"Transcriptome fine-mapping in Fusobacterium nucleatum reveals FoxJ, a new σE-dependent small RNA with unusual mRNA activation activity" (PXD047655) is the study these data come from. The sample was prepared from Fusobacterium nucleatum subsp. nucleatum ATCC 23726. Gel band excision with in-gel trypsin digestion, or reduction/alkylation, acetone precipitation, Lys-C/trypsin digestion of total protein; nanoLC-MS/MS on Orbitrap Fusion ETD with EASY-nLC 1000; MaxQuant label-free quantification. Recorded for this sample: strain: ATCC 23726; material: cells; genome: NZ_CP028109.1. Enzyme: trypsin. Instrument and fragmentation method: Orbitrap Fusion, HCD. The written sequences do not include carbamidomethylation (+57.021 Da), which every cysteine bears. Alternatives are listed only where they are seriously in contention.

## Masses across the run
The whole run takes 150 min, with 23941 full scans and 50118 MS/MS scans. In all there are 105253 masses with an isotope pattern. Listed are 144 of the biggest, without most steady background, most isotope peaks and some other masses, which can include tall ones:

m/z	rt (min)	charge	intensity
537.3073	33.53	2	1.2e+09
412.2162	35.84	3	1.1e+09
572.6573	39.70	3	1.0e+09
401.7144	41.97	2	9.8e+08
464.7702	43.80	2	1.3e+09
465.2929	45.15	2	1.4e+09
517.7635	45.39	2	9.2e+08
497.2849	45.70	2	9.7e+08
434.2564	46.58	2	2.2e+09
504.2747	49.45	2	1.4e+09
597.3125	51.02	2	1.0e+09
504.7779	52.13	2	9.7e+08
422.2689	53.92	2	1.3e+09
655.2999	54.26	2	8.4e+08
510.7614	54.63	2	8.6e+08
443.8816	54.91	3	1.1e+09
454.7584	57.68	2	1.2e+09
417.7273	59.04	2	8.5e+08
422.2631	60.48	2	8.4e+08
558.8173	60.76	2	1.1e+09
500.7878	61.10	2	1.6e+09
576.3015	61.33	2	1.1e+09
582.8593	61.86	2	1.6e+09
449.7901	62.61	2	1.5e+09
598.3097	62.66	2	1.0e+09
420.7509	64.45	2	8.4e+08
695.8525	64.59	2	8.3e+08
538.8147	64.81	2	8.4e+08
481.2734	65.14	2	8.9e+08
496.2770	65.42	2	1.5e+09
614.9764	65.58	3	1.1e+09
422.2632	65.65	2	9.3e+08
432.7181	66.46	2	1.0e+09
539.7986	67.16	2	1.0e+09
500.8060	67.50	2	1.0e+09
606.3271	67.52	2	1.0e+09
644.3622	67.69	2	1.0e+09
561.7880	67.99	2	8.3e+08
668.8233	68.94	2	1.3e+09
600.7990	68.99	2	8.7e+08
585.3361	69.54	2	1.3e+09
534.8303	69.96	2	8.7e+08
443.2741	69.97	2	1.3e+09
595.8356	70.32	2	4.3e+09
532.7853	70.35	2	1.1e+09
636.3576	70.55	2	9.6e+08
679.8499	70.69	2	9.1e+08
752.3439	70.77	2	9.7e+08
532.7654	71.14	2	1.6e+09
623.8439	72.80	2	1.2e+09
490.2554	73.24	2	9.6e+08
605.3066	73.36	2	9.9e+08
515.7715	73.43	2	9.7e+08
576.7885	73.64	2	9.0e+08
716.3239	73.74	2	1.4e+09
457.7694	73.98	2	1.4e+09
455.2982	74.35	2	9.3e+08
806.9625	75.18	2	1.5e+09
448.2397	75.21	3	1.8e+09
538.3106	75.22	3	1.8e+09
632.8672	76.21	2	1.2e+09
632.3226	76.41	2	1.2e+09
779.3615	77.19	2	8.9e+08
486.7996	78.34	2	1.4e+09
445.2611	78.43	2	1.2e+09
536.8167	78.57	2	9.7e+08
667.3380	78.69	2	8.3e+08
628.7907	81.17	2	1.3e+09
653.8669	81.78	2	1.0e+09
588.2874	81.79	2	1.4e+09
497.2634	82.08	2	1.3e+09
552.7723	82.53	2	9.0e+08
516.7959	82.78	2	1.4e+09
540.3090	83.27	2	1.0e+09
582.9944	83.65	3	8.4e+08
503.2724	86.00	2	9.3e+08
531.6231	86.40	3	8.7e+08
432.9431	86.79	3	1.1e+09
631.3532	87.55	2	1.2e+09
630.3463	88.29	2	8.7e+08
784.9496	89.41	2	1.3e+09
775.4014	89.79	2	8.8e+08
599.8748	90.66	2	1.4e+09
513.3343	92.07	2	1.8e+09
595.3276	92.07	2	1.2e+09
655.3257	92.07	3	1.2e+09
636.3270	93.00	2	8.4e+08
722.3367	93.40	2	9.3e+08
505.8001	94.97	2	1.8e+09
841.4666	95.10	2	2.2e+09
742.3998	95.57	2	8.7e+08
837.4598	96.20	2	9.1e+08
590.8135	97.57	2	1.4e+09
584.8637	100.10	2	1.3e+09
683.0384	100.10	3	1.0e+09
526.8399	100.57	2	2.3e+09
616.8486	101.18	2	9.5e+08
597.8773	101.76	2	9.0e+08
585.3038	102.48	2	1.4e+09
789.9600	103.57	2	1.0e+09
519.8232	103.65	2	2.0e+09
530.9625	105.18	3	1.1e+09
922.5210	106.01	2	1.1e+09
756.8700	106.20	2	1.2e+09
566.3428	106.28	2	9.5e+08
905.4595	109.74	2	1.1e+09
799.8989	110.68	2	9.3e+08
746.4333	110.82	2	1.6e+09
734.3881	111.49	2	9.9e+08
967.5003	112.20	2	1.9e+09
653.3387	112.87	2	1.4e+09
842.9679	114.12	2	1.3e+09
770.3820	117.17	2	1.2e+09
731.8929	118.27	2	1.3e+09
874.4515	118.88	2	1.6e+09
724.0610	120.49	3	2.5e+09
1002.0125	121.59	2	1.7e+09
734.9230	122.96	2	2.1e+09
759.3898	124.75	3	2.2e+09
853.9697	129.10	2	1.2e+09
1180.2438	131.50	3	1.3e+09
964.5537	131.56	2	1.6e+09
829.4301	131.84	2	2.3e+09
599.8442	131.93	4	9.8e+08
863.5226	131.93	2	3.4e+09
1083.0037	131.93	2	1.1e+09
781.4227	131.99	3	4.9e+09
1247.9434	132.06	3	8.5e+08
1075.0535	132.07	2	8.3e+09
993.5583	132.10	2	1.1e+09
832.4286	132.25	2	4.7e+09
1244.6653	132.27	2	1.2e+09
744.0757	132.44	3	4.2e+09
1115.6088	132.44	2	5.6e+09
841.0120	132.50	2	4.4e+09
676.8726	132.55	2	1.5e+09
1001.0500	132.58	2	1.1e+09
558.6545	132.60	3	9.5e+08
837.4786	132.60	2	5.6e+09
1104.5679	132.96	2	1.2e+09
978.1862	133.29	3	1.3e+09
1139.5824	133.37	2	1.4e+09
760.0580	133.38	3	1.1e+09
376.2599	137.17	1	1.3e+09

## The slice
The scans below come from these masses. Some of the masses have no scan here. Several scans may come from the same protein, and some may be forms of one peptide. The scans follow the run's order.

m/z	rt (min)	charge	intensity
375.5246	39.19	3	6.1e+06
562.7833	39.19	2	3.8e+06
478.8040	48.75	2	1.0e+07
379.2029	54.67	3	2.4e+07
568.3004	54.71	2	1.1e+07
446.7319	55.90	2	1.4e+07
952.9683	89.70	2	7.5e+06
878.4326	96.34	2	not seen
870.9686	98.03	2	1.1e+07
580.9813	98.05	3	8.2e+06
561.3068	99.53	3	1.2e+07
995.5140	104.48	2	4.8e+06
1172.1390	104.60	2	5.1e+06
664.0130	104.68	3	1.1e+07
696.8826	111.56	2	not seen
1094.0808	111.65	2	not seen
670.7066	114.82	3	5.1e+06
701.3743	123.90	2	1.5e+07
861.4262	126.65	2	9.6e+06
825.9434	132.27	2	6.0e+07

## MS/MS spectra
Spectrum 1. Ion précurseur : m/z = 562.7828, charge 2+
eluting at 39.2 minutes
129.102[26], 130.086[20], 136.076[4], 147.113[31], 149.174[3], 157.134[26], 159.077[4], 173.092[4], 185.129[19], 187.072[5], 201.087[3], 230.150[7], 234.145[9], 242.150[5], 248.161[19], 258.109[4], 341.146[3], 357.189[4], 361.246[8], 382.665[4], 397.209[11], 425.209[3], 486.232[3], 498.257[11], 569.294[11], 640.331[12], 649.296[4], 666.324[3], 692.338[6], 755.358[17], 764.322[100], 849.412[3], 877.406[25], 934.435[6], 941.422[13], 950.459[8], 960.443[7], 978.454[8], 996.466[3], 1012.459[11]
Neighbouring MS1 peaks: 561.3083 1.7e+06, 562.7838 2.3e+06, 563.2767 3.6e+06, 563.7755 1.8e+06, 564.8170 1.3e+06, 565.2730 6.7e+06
Labelled peaks: 147.113 y1 +K, 248.161 y2 +T, 361.246 y3 +L, 201.087 b2 +AE, 357.189 b3 +R, 486.232 b4 +E, 649.296 b5 +Y, 764.322 b6 +D, 382.665 b6^2, 877.406 b7 +L, 978.454 b8 +T, 129.102 y1-18, 130.086 y1-17, 230.150 y2-18, 960.443 b8-18, 173.092 a2, 849.412 a7, 950.459 a8, 136.076 Y immonium
Best candidate: AEREYDLTK
Probability: 0.99
Competing matches: n/a

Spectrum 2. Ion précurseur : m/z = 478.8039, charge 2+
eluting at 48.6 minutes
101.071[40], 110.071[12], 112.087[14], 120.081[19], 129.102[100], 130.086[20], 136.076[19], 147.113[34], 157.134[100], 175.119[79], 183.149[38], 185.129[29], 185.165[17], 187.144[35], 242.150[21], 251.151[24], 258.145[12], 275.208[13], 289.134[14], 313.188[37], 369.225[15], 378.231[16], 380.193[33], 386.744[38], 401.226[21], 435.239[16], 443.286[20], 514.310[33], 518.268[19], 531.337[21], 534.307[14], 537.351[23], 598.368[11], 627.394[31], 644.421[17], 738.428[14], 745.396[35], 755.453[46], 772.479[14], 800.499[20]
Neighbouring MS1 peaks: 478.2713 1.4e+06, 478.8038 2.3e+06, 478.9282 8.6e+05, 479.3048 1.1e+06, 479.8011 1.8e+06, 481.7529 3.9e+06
Labelled peaks: 175.119 y1 +R, 531.337 y4 +ISR, 644.421 y5 +I, 772.479 y6 +Q, 386.744 y6^2, 443.286 y7^2 +I, 185.129 b2 +AI, 313.188 b3 +Q, 401.226 y3-17, 514.310 y4-17, 627.394 y5-17, 755.453 y6-17, 378.231 y6-17^2, 157.134 a2, 242.150 int. IQ, 101.071 Q immonium, 112.087 R-17 immonium
Best candidate: AIQIISRR
Probability: 0.99
Competing matches: n/a

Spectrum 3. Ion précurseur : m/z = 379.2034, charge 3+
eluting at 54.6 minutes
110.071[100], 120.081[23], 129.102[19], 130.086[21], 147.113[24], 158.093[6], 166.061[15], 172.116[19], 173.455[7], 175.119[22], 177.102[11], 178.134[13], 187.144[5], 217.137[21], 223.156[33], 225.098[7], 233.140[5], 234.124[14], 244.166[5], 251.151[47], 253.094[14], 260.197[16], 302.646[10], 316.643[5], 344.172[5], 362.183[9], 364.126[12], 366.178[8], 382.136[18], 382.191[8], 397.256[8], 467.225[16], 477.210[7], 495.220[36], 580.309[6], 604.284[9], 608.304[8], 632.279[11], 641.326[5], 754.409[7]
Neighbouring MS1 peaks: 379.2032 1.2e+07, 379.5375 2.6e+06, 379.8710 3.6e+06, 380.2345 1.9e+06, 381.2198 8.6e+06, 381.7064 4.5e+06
Labelled peaks: 147.113 y1 +K, 260.197 y2 +I, 397.256 y3 +H, 641.326 y5 +ED, 754.409 y6 +L, 382.191 b3 +MLH, 129.102 y1-18, 130.086 y1-17, 217.137 a2, 364.126 int. EDH-18, 366.178 int. DHI, 382.136 int. EDH, 495.220 int. HLED, 110.071 H immonium
Best candidate: MLHLEDHIK
Probability: 0.99
Competing matches: n/a

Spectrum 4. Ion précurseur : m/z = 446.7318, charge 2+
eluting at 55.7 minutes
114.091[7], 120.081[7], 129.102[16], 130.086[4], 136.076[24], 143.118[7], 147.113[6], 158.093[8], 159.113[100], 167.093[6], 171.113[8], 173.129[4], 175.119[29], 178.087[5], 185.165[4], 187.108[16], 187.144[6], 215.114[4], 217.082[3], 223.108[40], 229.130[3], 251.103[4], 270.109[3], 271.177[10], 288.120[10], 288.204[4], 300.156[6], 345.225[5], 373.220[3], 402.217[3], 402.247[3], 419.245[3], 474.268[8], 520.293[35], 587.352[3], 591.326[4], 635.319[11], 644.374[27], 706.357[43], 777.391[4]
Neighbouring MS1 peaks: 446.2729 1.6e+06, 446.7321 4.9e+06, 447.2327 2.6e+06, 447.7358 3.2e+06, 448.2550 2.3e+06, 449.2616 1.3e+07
Labelled peaks: 175.119 y1 +R, 288.204 y2 +L, 419.245 y3 +M, 520.293 y4 +T, 635.319 y5 +D, 706.357 y6 +A, 187.108 b2 +SV, 158.093 y1-17, 271.177 y2-17, 402.217 y3-17, 159.113 a2, 143.118 int. VA-28, 171.113 int. VA, 217.082 int. DT, 270.109 int. ADT-18, 288.120 int. ADT
Best candidate: SVADTMLR
Probability: 0.99
Competing matches: n/a

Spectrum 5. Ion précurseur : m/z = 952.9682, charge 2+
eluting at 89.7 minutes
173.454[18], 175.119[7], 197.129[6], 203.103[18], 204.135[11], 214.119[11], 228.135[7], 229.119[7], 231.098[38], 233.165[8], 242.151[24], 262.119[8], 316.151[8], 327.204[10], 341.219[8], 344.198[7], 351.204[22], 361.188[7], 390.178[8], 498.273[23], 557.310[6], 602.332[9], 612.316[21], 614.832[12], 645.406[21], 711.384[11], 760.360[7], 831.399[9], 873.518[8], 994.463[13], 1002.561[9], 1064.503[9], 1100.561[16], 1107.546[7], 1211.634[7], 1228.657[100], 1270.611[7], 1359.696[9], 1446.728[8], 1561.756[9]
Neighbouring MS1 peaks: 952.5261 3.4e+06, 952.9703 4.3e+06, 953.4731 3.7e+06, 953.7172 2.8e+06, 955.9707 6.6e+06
Labelled peaks: 645.406 y5, 873.518 y7 +LD, 1002.561 y8 +E, 1228.657 y10 +PE, 614.832 y10^2, 1359.696 y11 +M, 1446.728 y12 +S, 1561.756 y13 +D, 231.098 b2 +TE, 1211.634 y10-17, 203.103 a2, 229.119 int. ID, 242.151 int. QL, 316.151 int. IDS
Best candidate: TEIDSMPEELDQLTRK
Probability: 0.99
Competing matches: n/a

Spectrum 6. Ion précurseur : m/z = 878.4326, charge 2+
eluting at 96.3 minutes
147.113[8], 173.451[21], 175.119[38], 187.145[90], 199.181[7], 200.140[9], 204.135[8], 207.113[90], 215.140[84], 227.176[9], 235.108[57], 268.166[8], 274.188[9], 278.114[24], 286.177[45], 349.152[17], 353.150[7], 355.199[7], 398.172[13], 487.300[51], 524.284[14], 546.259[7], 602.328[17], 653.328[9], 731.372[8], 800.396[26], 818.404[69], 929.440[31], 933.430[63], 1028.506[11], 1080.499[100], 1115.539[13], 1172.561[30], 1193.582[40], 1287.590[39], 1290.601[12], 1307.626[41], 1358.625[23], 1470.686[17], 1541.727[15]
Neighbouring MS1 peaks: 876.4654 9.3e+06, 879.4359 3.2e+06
Labelled peaks: 175.119 y1 +R, 274.188 y2 +V, 487.300 y4 +NV, 602.328 y5 +D, 731.372 y6 +E, 818.404 y7 +S, 933.430 y8 +D, 1080.499 y9 +F, 1193.582 y10 +L, 1307.626 y11 +N, 1470.686 y12 +Y, 1541.727 y13 +A, 215.140 b2 +TL, 286.177 b3 +A, 800.396 y7-18, 1290.601 y11-17, 268.166 b3-18, 546.259 b5-17, 187.145 a2, 207.113 int. AY-28, 235.108 int. AY, 278.114 int. YN, 349.152 int. AYN
Best candidate: TLAYNLFDSEDNVVR
Probability: 0.99
Competing matches: n/a

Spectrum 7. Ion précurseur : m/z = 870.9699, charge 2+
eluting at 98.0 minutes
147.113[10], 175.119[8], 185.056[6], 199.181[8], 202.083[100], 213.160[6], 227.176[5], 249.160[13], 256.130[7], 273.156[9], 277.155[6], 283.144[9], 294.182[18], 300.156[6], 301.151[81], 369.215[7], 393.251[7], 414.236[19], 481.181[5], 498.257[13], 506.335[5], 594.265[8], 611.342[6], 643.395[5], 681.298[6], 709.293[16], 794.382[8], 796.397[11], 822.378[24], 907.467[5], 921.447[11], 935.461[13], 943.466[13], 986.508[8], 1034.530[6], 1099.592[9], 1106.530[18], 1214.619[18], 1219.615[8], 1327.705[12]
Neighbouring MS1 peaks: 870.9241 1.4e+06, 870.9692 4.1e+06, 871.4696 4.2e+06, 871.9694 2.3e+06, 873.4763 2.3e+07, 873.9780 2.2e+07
Labelled peaks: 147.113 y1 +K, 294.182 y2 +F, 393.251 y3 +V, 506.335 y4 +I, 643.395 y5 +H, 986.508 y8 +DNN, 1099.592 y9 +L, 1214.619 y10 +D, 1327.705 y11 +I, 202.083 b2 +SN, 301.151 b3 +V, 414.236 b4 +L, 277.155 y2-17, 185.056 b2-17, 283.144 b3-18, 273.156 a3, 199.181 int. LI-28, 213.160 int. VL, 227.176 int. LI, 481.181 int. DNNH
Best candidate: SNVLIDLDNNHIVFK
Probability: 0.99
Competing matches: n/a

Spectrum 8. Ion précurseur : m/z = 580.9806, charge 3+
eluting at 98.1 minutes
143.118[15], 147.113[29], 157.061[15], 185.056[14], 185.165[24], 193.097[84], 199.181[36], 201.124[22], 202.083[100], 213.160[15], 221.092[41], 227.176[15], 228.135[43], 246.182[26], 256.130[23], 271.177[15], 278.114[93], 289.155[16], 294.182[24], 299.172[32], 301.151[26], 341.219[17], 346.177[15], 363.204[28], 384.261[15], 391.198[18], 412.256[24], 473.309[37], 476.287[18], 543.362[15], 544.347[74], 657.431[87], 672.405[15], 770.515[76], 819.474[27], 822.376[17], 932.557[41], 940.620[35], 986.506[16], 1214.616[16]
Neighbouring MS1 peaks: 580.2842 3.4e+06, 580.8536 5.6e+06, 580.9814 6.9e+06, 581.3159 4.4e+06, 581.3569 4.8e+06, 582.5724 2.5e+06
Same neutral mass as scan 7, in a different charge state and at about the same time. Recurring here: that scan's b2, b3, y1, y2, y8 and y10.
Labelled peaks: 147.113 y1 +K, 294.182 y2 +F, 986.506 y8, 1214.616 y10 +DL, 202.083 b2 +SN, 301.151 b3 +V, 185.056 b2-17
Best candidate: SNVLIDLDNNHIVFK
Probability: 0.90
Competing matches: n/a
Likely interfering peptide: GYGLLIAGGIVK/2 at m/z 580.86, with 221.092 b2, 246.182 y2, 278.114 b3, 391.198 b4, 473.309 y5, 544.347 y6, 657.431 y7, 770.515 y8, 940.620 y10

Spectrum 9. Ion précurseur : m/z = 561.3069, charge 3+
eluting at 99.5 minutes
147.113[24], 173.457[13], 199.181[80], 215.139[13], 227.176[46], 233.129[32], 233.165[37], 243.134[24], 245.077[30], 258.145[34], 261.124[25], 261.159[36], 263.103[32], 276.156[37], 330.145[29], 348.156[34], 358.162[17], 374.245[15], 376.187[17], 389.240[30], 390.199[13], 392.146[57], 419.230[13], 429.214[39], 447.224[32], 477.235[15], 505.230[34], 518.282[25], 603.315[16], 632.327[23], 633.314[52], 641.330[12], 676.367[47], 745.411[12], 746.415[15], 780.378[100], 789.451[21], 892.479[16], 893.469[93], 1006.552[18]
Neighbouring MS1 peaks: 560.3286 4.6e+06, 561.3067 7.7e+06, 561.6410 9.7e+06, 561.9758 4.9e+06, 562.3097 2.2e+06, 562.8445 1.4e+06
Labelled peaks: 147.113 y1 +K, 276.156 y2 +E, 389.240 y3 +I, 518.282 y4 +E, 633.314 y5 +D, 780.378 y6 +F, 893.469 y7 +L, 1006.552 y8 +I, 676.367 b6, 789.451 b7 +I, 258.145 y2-18, 330.145 int. PYS-18, 348.156 int. PYS, 358.162 int. DEI, 374.245 int. ILF, 376.187 int. LFD, 392.146 int. FDE, 447.224 int. PYSV, 505.230 int. LFDE
Best candidate: TKPYSVILFDEIEK
Probability: 0.99
Competing matches: n/a

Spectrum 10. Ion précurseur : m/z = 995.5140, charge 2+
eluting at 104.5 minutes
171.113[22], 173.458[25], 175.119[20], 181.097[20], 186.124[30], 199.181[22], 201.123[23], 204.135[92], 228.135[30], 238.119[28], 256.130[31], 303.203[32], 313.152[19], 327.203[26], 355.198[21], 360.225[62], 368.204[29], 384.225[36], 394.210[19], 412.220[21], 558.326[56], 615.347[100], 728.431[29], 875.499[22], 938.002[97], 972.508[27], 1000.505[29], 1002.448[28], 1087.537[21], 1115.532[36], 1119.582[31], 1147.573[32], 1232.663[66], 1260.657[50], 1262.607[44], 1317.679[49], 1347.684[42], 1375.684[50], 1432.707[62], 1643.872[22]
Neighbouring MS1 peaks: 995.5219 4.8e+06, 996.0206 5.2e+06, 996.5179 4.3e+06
Labelled peaks: 204.135 y2 +GK, 303.203 y3 +V, 360.225 y4 +G, 558.326 y6 +PT, 615.347 y7 +G, 728.431 y8 +L, 875.499 y9 +F, 938.002 y18^2, 1002.448 b9, 1115.532 b10 +I, 1262.607 b11 +F, 1375.684 b12 +L, 1432.707 b13 +G, 186.124 y2-18, 1087.537 a10, 1347.684 a12, 171.113 int. LG, 238.119 int. GPT-18, 256.130 int. GPT, 313.152 int. GPTG, 355.198 int. PTGV, 368.204 int. PNR, 412.220 int. PTGVG
Best candidate: DPNRPMGSFIFLGPTGVGK
Probability: 0.99
Competing matches: n/a

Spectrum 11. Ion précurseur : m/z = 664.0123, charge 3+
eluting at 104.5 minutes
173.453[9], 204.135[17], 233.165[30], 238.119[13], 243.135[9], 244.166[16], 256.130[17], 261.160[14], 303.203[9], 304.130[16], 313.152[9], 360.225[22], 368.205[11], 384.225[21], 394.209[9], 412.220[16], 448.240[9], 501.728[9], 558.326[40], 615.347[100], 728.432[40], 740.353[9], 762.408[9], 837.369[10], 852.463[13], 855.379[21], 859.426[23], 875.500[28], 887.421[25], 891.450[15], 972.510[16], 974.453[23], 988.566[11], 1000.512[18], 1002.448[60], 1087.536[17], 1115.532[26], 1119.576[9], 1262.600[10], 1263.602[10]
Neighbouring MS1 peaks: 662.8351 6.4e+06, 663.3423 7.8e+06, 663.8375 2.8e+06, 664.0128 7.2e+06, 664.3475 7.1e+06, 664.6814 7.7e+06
Same neutral mass as scan 10, in a different charge state and at about the same time. Shared peaks include scan 10's b11, y2, y3, y4, y6, y7, y8 and y9.
Labelled peaks: 204.135 y2 +GK, 303.203 y3 +V, 360.225 y4 +G, 558.326 y6 +PT, 615.347 y7 +G, 728.432 y8 +L, 875.500 y9 +F, 855.379 b8, 1002.448 b9 +F, 501.728 b9^2, 1115.532 b10 +I, 1262.600 b11 +F, 837.369 b8-18, 974.453 a9, 1087.536 a10, 233.165 int. FI-28, 238.119 int. GPT-18, 256.130 int. GPT, 261.160 int. FI, 313.152 int. GPTG, 368.205 int. PNR, 412.220 int. PTGVG, 1263.602 b11+i
Best candidate: DPNRPMGSFIFLGPTGVGK
Probability: 0.99
Competing matches: n/a

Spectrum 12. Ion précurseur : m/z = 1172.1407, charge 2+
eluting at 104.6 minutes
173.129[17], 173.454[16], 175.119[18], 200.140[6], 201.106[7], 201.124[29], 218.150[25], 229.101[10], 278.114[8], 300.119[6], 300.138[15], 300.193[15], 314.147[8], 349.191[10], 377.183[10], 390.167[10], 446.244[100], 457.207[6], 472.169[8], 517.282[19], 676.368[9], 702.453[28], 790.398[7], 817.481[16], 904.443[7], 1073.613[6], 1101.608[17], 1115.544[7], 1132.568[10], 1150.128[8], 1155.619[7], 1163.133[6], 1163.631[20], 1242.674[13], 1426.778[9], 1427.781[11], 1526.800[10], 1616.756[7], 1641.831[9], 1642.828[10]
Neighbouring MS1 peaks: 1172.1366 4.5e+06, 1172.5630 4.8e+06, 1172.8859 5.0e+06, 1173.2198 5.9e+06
Labelled peaks: 175.119 y1 +R, 702.453 y6, 817.481 y7 +D, 1242.674 y11, 1101.608 b9, 1526.800 b13, 1641.831 b14 +D, 1073.613 a9, 1163.133 precursor-18^2, 1163.631 precursor-17^2, 377.183 int. FQT, 1642.828 b14+i
Best candidate: RFQTILVNEPNVDDTISILR
Probability: 0.60
Competing matches: n/a

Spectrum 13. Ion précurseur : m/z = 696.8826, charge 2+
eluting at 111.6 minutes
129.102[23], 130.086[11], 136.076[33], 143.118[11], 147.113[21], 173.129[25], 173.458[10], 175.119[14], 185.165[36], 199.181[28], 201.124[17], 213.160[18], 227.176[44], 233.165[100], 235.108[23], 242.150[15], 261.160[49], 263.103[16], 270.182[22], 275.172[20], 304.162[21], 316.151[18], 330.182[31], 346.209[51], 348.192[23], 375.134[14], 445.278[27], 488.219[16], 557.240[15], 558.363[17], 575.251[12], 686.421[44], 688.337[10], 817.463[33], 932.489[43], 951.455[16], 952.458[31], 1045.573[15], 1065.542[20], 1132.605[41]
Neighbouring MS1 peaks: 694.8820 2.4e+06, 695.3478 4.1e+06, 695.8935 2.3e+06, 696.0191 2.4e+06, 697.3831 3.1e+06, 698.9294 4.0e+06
Labelled peaks: 147.113 y1 +K, 275.172 y3 +GA, 346.209 y4 +A, 445.278 y5 +V, 558.363 y6 +L, 686.421 y8 +GA, 817.463 y9 +M, 932.489 y10 +D, 1045.573 y11 +L, 1132.605 y12 +S, 261.160 b2 +IF, 348.192 b3 +S, 129.102 y1-18, 130.086 y1-17, 201.124 y2-17, 330.182 b3-18, 233.165 a2, 185.165 int. LV-28, 213.160 int. LV, 235.108 int. FS, 242.150 int. GAL, 316.151 int. SLD, 375.134 int. DMGA
Best candidate: IFSLDMGALVAGAK
Probability: 0.99
Competing matches: n/a

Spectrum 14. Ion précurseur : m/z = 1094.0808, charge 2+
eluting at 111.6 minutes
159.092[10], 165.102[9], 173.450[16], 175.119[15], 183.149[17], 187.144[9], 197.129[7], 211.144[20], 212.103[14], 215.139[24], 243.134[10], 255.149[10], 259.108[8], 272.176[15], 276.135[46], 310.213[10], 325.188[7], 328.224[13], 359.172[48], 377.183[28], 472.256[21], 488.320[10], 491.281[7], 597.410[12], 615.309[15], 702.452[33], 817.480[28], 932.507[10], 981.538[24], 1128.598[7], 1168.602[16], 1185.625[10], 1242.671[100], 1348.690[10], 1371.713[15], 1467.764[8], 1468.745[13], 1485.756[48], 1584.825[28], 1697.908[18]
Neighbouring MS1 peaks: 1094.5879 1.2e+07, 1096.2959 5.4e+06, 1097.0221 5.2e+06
Labelled peaks: 175.119 y1 +R, 488.320 y4 +SIL, 702.452 y6 +TI, 817.480 y7 +D, 932.507 y8 +D, 1242.671 y11 +PNV, 1371.713 y12 +E, 1485.756 y13 +N, 1584.825 y14 +V, 1697.908 y15 +L, 276.135 b2 +FQ, 377.183 b3 +T, 1128.598 y10-17, 259.108 b2-17, 359.172 b3-18, 472.256 b4-18, 187.144 int. TI-28, 197.129 int. TI-18, 212.103 int. PN, 215.139 int. TI, 310.213 int. TIL-18, 328.224 int. TIL
Best candidate: FQTILVNEPNVDDTISILR
Probability: 0.90
Competing matches: n/a

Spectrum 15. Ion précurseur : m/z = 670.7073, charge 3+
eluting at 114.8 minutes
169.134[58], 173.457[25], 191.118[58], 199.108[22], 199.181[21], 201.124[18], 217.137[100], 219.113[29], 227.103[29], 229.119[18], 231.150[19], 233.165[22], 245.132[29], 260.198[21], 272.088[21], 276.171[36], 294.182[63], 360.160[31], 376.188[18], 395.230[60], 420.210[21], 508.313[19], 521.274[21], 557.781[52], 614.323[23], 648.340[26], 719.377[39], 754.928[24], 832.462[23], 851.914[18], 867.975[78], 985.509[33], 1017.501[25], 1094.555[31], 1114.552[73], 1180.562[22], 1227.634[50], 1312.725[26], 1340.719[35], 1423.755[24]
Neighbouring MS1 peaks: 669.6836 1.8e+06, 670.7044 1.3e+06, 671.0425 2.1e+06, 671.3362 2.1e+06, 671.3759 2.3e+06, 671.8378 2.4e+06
Labelled peaks: 294.182 y2 +FK, 395.230 y3 +T, 508.313 y4 +I, 754.928 y12^2, 867.975 y14^2 +PE, 276.171 b2 +FK
Best candidate: FKPEFLNRIDEIITFK
Probability: 0.90
Competing matches: n/a
Likely interfering peptide: IMDFLAGAMEIK/2 at m/z 669.84, with 245.132 b2, 260.198 y2, 360.160 b3, 648.340 y6, 719.377 y7, 832.462 y8, 1094.555 y10

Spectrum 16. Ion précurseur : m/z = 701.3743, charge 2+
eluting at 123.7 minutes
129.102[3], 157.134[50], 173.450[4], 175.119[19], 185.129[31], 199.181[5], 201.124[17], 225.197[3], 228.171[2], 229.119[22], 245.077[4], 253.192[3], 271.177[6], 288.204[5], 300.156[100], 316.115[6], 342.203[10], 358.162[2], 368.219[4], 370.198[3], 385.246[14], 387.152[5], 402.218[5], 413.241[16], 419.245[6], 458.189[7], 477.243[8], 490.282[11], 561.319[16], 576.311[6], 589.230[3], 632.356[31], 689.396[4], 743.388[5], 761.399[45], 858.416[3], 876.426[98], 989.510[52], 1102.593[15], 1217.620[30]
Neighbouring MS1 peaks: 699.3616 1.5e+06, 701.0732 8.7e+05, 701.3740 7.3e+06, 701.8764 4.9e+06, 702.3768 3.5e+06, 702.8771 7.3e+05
Labelled peaks: 175.119 y1 +R, 288.204 y2 +I, 419.245 y3 +M, 490.282 y4 +A, 561.319 y5 +A, 632.356 y6 +A, 761.399 y7 +E, 876.426 y8 +D, 989.510 y9 +I, 1102.593 y10 +L, 1217.620 y11 +D, 185.129 b2 +AI, 300.156 b3 +D, 413.241 b4 +L, 271.177 y2-17, 402.218 y3-17, 743.388 y7-18, 858.416 y8-18, 157.134 a2, 385.246 a4, 201.124 int. ID-28, 229.119 int. ID, 245.077 int. DE, 316.115 int. DEA, 342.203 int. IDL, 358.162 int. IDE, 387.152 int. DEAA
Best candidate: AIDLIDEAAAMIR
Probability: 0.99
Competing matches: n/a

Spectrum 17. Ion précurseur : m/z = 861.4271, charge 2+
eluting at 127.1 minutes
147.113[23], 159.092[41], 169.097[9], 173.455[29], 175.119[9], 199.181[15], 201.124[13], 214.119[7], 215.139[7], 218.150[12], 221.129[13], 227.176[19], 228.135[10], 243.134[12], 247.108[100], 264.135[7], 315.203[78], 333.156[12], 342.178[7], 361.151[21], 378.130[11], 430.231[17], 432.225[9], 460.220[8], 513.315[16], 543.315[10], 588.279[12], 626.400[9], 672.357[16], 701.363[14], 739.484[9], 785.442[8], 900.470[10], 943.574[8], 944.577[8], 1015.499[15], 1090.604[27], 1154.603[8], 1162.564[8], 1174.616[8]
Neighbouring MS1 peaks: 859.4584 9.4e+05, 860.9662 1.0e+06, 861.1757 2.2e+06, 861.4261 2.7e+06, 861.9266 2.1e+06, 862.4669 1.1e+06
Labelled peaks: 147.113 y1 +K, 1174.616 y9, 201.124 b2 +LS
Best candidate: LSDTMTYEFFNILK
Probability: 0.60
Competing matches: n/a

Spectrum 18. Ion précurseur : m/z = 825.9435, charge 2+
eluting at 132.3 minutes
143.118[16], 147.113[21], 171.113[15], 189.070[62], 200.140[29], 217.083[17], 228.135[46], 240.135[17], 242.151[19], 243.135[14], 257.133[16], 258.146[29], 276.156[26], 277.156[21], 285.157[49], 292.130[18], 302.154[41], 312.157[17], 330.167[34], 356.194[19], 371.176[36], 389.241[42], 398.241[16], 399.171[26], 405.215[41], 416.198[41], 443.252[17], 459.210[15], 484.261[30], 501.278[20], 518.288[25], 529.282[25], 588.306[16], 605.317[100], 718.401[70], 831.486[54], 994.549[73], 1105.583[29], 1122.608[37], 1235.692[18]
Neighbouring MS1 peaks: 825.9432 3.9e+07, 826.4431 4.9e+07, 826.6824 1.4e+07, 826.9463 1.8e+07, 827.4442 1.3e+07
Labelled peaks: 147.113 y1 +K, 276.156 y2 +E, 389.241 y3 +L, 518.288 y4 +E, 605.317 y5 +S, 718.401 y6 +I, 831.486 y7 +I, 994.549 y8 +Y, 1122.608 y9 +Q, 1235.692 y10 +L, 189.070 b2 +MG, 302.154 b3 +L, 416.198 b4 +N, 529.282 b5 +L, 258.146 y2-18, 1105.583 y9-17, 399.171 b4-17, 143.118 int. GL-28, 171.113 int. GL, 200.140 int. LN-28, 217.083 int. SE, 228.135 int. LN, 242.151 int. LQ, 243.135 int. EL, 277.156 int. YI, 285.157 int. GLN, 292.130 int. QY, 312.157 int. ISE-18, 330.167 int. ISE, 356.194 int. NLQ, 398.241 int. GLNL, 405.215 int. LQY, 443.252 int. IISE, 459.210 int. SELE
Best candidate: MGLNLQYIISELEK
Probability: 0.99
Competing matches: n/a

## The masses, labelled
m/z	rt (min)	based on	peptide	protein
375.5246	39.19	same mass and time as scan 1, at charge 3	AEREYDLTK	clpB
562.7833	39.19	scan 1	AEREYDLTK	clpB
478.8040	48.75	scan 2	AIQIISRR	clpB
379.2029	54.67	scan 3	MLHLEDHIK	clpB
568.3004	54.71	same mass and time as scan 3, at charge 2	MLHLEDHIK	clpB
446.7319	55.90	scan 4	SVADTMLR	clpB
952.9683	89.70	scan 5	TEIDSMPEELDQLTRK	clpB
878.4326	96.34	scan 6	TLAYNLFDSEDNVVR	clpB
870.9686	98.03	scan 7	SNVLIDLDNNHIVFK	clpB
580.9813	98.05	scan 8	SNVLIDLDNNHIVFK	clpB
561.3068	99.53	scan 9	TKPYSVILFDEIEK	clpB
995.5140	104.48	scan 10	DPNRPMGSFIFLGPTGVGK	clpB
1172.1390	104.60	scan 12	RFQTILVNEPNVDDTISILR (uncertain)	clpB, if the peptide is right
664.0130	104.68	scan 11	DPNRPMGSFIFLGPTGVGK	clpB
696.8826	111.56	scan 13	IFSLDMGALVAGAK	clpB
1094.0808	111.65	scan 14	FQTILVNEPNVDDTISILR	clpB
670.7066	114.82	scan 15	FKPEFLNRIDEIITFK	clpB
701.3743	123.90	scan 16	AIDLIDEAAAMIR	clpB
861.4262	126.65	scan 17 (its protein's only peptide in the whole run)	LSDTMTYEFFNILK (uncertain)	Radical SAM domain protein (D5RED9), if the peptide is right (rests on one peptide)
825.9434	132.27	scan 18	MGLNLQYIISELEK	clpB

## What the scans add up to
- Scans 1, 2, 3, 4, 5, 6, 7, 8, 9, 10, 11, 13, 14, 15, 16 and 18: 14 peptides of Chaperone protein ClpB (clpB, Q8RHQ8). These scans cover residues 53-66, 188-195, 235-248, 331-349, 388-416, 487-495, 560-568, 580-587, 594-612, 618-632, 669-682, 748-763 and 841-855 of its 857 residues. Scan 12 may belong here too.